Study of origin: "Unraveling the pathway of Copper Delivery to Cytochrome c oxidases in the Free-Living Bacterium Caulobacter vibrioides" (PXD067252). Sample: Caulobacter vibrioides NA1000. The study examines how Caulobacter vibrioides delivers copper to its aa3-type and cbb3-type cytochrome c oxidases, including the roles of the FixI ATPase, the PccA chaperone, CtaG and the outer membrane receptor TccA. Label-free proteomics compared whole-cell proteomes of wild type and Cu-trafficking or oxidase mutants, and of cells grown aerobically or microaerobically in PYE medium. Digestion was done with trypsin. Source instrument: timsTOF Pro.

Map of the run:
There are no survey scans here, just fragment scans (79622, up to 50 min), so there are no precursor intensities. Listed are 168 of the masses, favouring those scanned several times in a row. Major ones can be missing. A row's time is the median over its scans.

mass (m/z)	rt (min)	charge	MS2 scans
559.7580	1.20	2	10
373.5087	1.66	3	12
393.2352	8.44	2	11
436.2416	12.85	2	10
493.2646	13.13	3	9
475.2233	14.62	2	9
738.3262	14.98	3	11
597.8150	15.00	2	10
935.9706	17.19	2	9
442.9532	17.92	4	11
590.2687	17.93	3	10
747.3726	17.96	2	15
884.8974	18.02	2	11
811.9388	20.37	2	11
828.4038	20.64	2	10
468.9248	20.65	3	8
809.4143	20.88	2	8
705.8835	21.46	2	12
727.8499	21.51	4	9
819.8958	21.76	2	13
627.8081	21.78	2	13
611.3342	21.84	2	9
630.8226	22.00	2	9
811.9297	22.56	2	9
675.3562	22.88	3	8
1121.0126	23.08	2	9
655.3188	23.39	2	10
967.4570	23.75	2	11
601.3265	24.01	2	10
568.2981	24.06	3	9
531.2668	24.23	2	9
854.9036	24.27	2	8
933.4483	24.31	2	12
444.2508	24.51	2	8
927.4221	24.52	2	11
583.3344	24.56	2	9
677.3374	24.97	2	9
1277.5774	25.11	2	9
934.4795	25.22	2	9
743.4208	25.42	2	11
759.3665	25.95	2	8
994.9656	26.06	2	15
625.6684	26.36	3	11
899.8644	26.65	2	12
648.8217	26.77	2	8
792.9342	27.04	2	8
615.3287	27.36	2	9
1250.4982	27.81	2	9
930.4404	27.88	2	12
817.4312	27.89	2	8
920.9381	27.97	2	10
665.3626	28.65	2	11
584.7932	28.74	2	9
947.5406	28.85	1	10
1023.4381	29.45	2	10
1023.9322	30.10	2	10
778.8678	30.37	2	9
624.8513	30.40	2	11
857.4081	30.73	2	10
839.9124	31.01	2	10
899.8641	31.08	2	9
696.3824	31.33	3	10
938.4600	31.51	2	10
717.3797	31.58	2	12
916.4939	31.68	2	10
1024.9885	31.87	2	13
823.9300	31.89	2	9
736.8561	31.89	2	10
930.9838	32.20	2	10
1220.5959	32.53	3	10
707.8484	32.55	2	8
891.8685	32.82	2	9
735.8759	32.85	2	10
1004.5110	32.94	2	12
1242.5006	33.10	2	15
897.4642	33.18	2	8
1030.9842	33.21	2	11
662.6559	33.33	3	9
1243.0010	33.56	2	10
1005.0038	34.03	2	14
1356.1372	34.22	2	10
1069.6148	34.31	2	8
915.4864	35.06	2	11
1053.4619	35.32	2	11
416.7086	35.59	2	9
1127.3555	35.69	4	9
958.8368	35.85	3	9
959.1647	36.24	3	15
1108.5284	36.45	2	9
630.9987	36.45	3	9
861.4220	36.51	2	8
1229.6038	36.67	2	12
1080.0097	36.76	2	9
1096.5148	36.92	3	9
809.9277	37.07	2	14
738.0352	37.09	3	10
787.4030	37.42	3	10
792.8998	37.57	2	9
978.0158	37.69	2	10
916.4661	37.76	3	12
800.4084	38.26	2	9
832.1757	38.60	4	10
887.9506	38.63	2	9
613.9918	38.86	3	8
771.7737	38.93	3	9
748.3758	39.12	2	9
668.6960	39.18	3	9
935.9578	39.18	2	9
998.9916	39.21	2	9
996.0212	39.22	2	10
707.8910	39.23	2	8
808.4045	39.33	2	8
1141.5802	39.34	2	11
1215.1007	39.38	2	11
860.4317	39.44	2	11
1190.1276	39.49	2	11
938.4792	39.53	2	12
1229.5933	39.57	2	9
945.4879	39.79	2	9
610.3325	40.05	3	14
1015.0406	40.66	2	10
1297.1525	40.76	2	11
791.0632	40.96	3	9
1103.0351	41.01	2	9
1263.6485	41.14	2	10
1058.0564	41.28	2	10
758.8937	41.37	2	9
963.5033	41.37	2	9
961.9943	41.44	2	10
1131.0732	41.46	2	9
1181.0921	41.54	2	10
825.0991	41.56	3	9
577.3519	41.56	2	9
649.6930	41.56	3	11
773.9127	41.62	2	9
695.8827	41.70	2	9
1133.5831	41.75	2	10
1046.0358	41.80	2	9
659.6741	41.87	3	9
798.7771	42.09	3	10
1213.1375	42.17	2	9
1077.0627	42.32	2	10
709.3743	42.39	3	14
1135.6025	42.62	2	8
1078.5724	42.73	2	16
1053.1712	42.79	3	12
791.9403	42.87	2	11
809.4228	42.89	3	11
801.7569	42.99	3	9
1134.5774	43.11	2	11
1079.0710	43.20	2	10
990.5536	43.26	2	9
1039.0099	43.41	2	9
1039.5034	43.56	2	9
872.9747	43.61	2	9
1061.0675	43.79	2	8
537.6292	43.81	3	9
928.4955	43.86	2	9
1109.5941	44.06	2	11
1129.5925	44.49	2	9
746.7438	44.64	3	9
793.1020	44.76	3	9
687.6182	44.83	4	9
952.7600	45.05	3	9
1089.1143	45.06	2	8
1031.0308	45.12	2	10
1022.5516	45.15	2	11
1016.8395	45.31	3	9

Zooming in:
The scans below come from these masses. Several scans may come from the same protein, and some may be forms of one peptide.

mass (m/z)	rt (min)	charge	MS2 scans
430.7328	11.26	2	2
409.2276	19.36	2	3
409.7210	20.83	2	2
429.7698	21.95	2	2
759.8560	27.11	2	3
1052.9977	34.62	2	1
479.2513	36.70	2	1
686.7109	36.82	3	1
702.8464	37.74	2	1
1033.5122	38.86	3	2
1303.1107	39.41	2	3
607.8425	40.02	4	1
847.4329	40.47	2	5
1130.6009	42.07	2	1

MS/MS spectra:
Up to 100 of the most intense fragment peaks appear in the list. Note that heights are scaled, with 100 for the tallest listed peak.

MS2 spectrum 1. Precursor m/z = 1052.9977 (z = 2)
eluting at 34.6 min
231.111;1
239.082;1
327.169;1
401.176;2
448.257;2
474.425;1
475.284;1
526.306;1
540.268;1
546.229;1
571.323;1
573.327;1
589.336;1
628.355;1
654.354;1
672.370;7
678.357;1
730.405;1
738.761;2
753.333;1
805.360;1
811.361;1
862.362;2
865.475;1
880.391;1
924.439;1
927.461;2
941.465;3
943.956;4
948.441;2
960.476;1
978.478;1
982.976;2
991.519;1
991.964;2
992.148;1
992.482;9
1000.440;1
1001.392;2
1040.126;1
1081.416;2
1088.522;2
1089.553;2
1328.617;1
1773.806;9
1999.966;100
Candidate: none found

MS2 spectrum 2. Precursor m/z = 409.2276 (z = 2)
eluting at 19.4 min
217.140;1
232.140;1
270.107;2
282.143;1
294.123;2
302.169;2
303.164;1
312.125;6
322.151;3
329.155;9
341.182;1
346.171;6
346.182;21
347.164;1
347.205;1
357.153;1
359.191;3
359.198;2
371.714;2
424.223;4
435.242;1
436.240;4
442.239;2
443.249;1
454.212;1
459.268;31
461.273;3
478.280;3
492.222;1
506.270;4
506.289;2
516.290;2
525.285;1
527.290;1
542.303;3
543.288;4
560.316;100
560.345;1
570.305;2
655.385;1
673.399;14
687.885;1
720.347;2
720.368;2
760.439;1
Candidate: GSITINGR
Conf.: 90%
Source protein: Small ribosomal subunit protein uS9 (rpsI, B8H554)
Labelled peaks: y2 at 232.14, y3 at 346.18, y4 at 459.27, y5 at 560.32, y6 at 673.40, y7 at 760.44, b4 at 359.19, y3-17 at 329.16, y4-17 at 442.24, y5-18 at 542.30, y5-17 at 543.29, y6-18 at 655.39, y7-18(2+) at 371.71, b4-18 at 341.18, internal SIT at 302.17

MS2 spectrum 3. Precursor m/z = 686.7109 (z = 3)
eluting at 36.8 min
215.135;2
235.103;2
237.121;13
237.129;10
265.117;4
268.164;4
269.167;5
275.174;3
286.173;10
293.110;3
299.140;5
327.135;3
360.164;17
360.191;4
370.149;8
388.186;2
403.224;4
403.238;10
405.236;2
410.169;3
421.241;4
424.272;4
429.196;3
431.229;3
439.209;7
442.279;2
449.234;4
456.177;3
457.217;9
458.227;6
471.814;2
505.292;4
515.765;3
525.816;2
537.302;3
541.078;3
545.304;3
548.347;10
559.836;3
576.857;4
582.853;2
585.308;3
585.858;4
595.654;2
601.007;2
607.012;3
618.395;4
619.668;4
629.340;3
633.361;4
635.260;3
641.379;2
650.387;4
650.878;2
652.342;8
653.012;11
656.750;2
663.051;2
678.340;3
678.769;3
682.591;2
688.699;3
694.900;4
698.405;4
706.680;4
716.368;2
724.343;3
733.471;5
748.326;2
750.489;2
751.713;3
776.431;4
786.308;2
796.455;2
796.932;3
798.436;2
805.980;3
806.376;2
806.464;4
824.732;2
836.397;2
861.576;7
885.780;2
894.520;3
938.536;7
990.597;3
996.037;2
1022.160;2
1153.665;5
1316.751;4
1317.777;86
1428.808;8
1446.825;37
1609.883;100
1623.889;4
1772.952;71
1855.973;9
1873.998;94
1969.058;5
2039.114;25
Candidate: ALTYYEPGLRPVLKPHGF
Conf.: 99%
Source protein: Small ribosomal subunit protein uS9 (rpsI, B8H554)
Labelled peaks: y3 at 360.16, y4 at 457.22, y5 at 585.31, y6 at 698.41, y8 at 894.52, y9(2+) at 525.82, y12 at 1317.78, y13 at 1446.83, y14 at 1609.88, y15 at 1772.95, y16 at 1874.00, b3 at 286.17, b4 at 449.23, y4-18 at 439.21, y12-17(2+) at 650.88, y13-18 at 1428.81, y14-18(2+) at 796.46, y14-17(2+) at 796.93, y16-18 at 1855.97, y17-18 at 1969.06, b3-18 at 268.16, b4-18 at 431.23, a4 at 421.24, internal TY-28 at 237.12, internal TY at 265.12, internal YE at 293.11, internal YY-28 at 299.14, internal YY at 327.14, internal YYE at 456.18

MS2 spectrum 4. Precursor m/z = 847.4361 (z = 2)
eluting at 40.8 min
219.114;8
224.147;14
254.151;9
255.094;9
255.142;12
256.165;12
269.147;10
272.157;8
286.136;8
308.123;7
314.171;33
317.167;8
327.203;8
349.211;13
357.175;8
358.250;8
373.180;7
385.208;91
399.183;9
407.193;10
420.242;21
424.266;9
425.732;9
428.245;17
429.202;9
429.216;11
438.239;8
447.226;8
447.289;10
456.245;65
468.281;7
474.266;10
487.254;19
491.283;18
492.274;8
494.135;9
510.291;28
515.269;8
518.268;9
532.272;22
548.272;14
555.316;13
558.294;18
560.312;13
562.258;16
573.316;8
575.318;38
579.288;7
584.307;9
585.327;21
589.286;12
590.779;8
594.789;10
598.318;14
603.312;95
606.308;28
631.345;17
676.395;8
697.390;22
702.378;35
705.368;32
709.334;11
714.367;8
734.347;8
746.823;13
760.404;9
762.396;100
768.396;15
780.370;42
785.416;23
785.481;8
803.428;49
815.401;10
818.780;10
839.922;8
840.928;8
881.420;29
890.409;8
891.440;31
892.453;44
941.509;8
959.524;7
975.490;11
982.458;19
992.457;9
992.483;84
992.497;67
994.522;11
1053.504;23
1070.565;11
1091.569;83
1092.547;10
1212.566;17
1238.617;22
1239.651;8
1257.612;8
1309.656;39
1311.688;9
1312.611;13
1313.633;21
Candidate: AALEAFVTEGVDAATTK
Conf.: 99%
Source protein: TetR-family transcriptional regulator (CCNA_01931, A0A0H3CAP5)
Labelled peaks: y3 at 349.21, y4 at 420.24, y5 at 491.28, y6 at 606.31, y7 at 705.37, y8 at 762.40, y9 at 891.44, y10 at 992.48, y11 at 1091.57, y12 at 1238.62, y13 at 1309.66, b3 at 256.17, b4 at 385.21, b5 at 456.25, b6 at 603.31, b7 at 702.38, b8 at 803.43, y6-17 at 589.29, b5-18 at 438.24, b8-18 at 785.42, b11-18 at 1070.57, a6 at 575.32, internal AF at 219.11, internal ALE at 314.17, internal VDAA at 357.18, internal EAFV at 447.23

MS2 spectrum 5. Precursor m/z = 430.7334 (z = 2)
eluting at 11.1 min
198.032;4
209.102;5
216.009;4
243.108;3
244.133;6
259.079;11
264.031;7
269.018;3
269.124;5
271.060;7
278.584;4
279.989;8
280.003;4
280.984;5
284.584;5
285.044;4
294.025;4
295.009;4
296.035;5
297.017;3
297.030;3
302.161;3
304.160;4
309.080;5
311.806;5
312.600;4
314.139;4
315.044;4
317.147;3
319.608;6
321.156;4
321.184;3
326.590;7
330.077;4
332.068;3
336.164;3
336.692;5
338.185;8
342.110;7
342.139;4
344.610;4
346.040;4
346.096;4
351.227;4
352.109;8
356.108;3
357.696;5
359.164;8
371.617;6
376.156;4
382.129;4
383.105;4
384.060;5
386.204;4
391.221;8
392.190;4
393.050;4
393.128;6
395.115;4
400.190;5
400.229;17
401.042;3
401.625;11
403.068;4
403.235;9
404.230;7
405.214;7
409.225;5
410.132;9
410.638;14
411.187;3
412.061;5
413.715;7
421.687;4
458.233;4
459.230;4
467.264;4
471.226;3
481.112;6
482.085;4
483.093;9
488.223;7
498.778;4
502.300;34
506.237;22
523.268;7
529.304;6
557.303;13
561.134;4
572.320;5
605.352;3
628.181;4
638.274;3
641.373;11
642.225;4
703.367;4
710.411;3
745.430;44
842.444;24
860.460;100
Candidate: DSRVVER
Conf.: 85%
Source protein: Small ribosomal subunit protein uS9 (rpsI, B8H554)
Labelled peaks: y2 at 304.16, y3 at 403.24, y4 at 502.30, y6 at 745.43, b3 at 359.16, b4 at 458.23, b5 at 557.30, y3-17 at 386.20, y5-17 at 641.37, y5-17(2+) at 321.18, b3-17 at 342.14, a5 at 529.30, precursor at 860.46

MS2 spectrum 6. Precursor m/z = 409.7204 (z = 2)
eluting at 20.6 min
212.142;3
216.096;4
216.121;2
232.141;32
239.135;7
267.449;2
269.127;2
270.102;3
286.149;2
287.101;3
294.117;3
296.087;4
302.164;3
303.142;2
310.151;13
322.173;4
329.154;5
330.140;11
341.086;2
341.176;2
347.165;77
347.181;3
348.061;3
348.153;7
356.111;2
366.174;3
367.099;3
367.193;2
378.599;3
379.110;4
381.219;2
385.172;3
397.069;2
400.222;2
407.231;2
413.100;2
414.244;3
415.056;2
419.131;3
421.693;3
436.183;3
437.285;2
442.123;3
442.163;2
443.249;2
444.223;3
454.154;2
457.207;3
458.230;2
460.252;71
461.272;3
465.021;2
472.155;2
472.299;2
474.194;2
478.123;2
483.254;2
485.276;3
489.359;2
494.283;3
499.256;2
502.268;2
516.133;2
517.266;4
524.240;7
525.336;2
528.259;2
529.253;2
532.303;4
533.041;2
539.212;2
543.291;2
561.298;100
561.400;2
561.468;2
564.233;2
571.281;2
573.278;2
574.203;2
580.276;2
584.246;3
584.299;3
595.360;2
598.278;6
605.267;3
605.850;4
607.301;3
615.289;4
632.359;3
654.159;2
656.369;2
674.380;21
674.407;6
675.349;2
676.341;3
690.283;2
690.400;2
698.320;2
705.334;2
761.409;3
Compared with scan 2, the neutral mass is about 0.99 Da heavier. The peaks in common include scan 2's y2. Moved by the same mass: that scan's y3 to 347.17, y4 to 460.25, y5 to 561.30, y6 to 674.38, y7 to 761.41.
Candidate: GSITIN[+0.9840]GR
Conf.: 99%
Source protein: Small ribosomal subunit protein uS9 (rpsI, B8H554)
Labelled peaks: y2 at 232.14, y3 at 347.17, y4 at 460.25, y5 at 561.30, y6 at 674.38, y7 at 761.41, y3-18 at 329.15, y3-17 at 330.14, y5-18 at 543.29, y6-18 at 656.37, b4-18 at 341.18, internal ITIN[+0.9840] at 443.25

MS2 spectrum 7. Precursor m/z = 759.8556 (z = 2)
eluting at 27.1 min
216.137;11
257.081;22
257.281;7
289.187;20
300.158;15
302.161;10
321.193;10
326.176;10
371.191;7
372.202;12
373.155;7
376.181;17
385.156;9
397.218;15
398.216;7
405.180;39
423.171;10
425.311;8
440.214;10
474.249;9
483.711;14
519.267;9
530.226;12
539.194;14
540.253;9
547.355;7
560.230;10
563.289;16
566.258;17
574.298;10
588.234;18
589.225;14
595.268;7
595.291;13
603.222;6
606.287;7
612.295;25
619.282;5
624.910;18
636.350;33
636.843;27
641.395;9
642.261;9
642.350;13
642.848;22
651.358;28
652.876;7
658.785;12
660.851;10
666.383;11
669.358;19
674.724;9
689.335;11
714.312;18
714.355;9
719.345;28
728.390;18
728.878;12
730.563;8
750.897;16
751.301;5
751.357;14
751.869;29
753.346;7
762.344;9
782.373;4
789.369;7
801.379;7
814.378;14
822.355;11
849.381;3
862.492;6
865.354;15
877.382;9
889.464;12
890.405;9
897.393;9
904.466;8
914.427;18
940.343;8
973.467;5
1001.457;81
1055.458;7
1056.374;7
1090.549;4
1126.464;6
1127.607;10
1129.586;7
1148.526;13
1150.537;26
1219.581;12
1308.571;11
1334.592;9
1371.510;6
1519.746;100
Candidate: no peptide assigned

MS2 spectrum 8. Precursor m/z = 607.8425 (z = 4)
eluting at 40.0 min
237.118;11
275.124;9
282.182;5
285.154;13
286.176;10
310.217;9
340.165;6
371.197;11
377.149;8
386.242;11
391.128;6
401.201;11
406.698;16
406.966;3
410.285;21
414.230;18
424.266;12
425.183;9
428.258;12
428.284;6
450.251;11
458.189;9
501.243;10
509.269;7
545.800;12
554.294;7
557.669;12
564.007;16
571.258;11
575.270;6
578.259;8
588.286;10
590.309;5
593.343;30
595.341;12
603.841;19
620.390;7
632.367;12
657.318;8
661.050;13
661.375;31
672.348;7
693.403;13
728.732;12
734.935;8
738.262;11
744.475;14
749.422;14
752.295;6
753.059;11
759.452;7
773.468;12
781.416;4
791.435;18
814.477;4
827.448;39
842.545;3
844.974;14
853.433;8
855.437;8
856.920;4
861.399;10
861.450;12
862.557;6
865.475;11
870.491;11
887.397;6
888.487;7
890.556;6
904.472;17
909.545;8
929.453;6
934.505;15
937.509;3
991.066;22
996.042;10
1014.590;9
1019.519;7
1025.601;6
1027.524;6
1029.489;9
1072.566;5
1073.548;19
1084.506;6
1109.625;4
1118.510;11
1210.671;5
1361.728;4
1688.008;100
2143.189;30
Compared with scan 3, this peptide measures about 370.23 Da heavier. Shared peaks include scan 3's b3. Moved by the same mass: that scan's y4 to 827.45 (y7 here), y12 to 1688.01 (y15 here), y15 to 2143.19 (y18 here).
Candidate: ALTYYEPGLRPVLKPHGFLTR
Conf.: 60%
Source protein: Small ribosomal subunit protein uS9 (rpsI, B8H554), if the peptide is right
Labelled peaks: y5 at 593.34, y7 at 827.45, y7(2+) at 414.23, y15 at 1688.01, y18 at 2143.19, b3 at 286.18, b12-17(2+) at 672.35, internal PGLR at 424.27, internal PGLRPV at 620.39

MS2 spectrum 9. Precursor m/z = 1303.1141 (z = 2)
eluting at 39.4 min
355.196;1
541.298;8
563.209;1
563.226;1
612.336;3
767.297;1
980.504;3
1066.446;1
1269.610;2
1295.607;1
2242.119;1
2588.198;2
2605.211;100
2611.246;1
Candidate: M[+15.9949]TDAQGFDALASLSSNPEAAAPAEPK
Conf.: 90%
Source protein: Small ribosomal subunit protein uS9 (rpsI, B8H554)
Labelled peaks: y5 at 541.30, y6 at 612.34, y10 at 980.50, y23 at 2242.12, b5 at 563.21, b7 at 767.30, b10 at 1066.45, y3-18 at 355.20, precursor at 2605.21

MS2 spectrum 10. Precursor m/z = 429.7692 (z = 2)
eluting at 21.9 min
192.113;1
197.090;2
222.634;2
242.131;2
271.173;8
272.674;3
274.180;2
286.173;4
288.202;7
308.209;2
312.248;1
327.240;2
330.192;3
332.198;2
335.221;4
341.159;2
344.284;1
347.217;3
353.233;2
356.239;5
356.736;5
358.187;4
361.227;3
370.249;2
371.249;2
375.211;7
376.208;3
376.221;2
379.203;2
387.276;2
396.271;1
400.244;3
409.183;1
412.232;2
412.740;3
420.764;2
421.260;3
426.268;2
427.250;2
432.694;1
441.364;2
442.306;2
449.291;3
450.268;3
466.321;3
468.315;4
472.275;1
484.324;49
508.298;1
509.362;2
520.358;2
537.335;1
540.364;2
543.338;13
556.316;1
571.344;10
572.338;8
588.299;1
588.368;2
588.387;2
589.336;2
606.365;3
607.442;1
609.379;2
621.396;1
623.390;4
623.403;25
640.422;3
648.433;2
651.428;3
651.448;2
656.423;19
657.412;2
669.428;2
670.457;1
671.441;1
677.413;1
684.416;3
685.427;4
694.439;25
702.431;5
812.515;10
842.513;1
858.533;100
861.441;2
Candidate: FARPVLR
Conf.: 99%
Source protein: Small ribosomal subunit protein uS9 (rpsI, B8H554)
Labelled peaks: y2 at 288.20, y3 at 387.28, y4 at 484.32, y5 at 640.42, y6(2+) at 356.24, b3 at 375.21, b4 at 472.28, b5 at 571.34, b5(2+) at 286.17, b6 at 684.42, y2-17 at 271.17, y3-17 at 370.25, y5-17 at 623.40, y6-17 at 694.44, b3-17 at 358.19, a3 at 347.22, a6 at 656.42, precursor-18(2+) at 420.76, precursor-17(2+) at 421.26, precursor at 858.53, internal RPV at 353.23

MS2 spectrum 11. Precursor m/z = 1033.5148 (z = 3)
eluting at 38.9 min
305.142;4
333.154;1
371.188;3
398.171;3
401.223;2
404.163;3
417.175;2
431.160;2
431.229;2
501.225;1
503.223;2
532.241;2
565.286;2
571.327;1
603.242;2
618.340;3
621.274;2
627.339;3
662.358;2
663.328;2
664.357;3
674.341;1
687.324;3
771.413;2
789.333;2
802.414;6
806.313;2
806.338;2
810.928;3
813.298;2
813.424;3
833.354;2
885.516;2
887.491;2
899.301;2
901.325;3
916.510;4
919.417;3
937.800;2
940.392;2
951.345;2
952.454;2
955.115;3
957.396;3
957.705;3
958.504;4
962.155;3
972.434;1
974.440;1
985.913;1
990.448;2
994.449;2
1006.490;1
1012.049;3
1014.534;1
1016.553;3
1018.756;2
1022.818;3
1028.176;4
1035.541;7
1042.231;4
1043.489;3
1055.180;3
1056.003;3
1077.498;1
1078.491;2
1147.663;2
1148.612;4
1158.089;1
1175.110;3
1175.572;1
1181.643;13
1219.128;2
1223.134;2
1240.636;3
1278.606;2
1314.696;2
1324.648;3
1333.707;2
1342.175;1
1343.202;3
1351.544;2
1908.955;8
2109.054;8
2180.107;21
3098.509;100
Candidate: TDAQGFDALASLSSNPEAAAPAEPKIDAQGR
Conf.: 90%
Source protein: Small ribosomal subunit protein uS9 (rpsI, B8H554)
Labelled peaks: y4 at 431.23, y11 at 1181.64, y13(2+) at 662.36, y16(2+) at 810.93, y19 at 1908.96, y21 at 2109.05, y22 at 2180.11, y27(2+) at 1342.18, b8 at 806.34, b9 at 919.42, b10 at 990.45, b11 at 1077.50, y16-17(2+) at 802.41, b4-18 at 398.17, b6-17 at 603.24, b10-18 at 972.43, precursor at 3098.51

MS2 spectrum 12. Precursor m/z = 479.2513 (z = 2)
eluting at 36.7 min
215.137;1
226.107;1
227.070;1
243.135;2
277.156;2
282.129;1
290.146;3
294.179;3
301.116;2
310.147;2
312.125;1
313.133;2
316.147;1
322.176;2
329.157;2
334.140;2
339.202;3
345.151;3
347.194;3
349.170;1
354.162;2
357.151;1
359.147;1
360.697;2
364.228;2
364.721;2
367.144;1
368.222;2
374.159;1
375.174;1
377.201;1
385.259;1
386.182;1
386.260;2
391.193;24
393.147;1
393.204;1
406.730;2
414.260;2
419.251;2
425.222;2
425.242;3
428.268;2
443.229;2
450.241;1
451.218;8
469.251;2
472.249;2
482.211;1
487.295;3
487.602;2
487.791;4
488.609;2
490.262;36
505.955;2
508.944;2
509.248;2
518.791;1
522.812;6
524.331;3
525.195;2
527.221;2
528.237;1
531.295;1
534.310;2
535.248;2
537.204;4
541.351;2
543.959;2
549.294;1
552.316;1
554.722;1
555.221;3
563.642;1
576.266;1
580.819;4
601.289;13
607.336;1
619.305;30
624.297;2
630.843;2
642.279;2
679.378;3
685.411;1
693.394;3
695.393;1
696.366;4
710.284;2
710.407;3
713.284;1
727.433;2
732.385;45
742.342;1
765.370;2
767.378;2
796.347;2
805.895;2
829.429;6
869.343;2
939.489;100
Candidate: QPLEVTDR
Conf.: 99%
Source protein: Small ribosomal subunit protein uS9 (rpsI, B8H554)
Labelled peaks: y2 at 290.15, y3 at 391.19, y4 at 490.26, y5 at 619.31, y6 at 732.39, b3 at 339.20, y4-18 at 472.25, y5-18 at 601.29, b3-17 at 322.18, b4-17 at 451.22, b7-18 at 765.37

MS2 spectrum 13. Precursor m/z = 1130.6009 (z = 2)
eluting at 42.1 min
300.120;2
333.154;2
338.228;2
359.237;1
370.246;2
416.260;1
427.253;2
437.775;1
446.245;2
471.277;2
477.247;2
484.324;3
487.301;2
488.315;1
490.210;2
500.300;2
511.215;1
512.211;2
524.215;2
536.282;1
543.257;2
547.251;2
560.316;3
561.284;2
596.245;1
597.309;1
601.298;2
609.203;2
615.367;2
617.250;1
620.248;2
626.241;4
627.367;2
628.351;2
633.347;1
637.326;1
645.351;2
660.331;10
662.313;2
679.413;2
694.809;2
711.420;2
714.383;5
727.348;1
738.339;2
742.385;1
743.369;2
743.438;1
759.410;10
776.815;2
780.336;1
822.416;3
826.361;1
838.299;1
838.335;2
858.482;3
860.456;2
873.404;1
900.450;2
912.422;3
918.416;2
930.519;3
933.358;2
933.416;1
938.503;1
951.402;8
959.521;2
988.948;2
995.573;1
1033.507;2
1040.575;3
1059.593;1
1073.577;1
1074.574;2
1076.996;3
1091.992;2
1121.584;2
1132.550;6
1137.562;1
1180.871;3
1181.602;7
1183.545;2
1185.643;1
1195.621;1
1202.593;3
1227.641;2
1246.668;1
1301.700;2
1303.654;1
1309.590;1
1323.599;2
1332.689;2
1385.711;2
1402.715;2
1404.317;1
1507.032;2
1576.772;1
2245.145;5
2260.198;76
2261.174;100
Candidate: LGQFDVVVTVEGSGLSGQAGAIR
Conf.: 90%
Source protein: Small ribosomal subunit protein uS9 (rpsI, B8H554)
Labelled peaks: y3 at 359.24, y4 at 416.26, y5 at 487.30, y6 at 615.37, y12 at 1073.58, y13 at 1202.59, y14 at 1301.70, y15 at 1402.72, b4 at 446.25, b6 at 660.33, b7 at 759.41, b8 at 858.48, b9 at 959.52, y15-17 at 1385.71, b5-18 at 543.26, b7-17 at 742.39, b10-18 at 1040.58, b12-17 at 1227.64, precursor-18(2+) at 1121.58, precursor at 2260.20

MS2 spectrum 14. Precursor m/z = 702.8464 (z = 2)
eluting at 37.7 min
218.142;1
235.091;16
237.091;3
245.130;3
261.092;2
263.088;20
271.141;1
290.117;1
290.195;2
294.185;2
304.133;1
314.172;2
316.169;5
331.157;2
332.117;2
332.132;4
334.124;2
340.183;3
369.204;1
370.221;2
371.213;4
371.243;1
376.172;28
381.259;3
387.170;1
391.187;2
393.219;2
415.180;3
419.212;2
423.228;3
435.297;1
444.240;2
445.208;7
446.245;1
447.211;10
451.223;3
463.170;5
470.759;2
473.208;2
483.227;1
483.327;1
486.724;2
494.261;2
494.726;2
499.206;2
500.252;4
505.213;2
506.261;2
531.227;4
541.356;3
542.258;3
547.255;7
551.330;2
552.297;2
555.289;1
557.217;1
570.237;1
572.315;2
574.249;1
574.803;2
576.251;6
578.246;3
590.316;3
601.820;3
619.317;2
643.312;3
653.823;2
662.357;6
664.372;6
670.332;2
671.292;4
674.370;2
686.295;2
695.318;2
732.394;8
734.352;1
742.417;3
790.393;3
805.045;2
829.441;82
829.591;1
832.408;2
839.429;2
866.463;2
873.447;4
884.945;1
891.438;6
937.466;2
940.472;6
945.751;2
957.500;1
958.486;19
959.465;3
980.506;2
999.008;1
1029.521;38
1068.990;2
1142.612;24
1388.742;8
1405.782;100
Candidate: MMIAQ[+0.9840]PLEVTDR
Conf.: 99%
Source protein: Small ribosomal subunit protein uS9 (rpsI, B8H554)
Labelled peaks: y6 at 732.39, y7 at 829.44, y8 at 958.49, y9 at 1029.52, y10 at 1142.61, b2 at 263.09, b3 at 376.17, b4 at 447.21, b5 at 576.25, y8-18 at 940.47, y9-18(2+) at 506.26, a2 at 235.09, a4 at 419.21, internal MI at 245.13, internal IAQ[+0.9840] at 314.17, internal MIA at 316.17, internal MIAQ[+0.9840] at 445.21

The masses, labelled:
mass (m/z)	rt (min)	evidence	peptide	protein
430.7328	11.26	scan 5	DSRVVER	rpsI
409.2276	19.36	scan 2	GSITINGR	rpsI
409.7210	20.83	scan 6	GSITIN[+0.9840]GR	rpsI
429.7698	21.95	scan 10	FARPVLR	rpsI
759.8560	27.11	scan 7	unknown	-
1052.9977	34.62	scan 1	unknown	-
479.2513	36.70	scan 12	QPLEVTDR	rpsI
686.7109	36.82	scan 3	ALTYYEPGLRPVLKPHGF	rpsI
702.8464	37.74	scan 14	MMIAQ[+0.9840]PLEVTDR	rpsI
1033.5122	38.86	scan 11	TDAQGFDALASLSSNPEAAAPAEPKIDAQGR	rpsI
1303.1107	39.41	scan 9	M[+15.9949]TDAQGFDALASLSSNPEAAAPAEPK	rpsI
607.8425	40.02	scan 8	ALTYYEPGLRPVLKPHGFLTR (uncertain)	rpsI, if the peptide is right
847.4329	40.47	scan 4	AALEAFVTEGVDAATTK	TetR-family transcriptional regulator (A0A0H3CAP5)
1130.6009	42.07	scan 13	LGQFDVVVTVEGSGLSGQAGAIR	rpsI

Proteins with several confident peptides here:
- Scans 2, 3, 5, 6, 9, 10, 11, 12, 13 and 14: 9 peptides of Small ribosomal subunit protein uS9 (rpsI, B8H554). These scans cover residues 1-32, 53-60, 66-107, 113-130 and 134-140 of its 157 residues. Scan 8 may belong here too.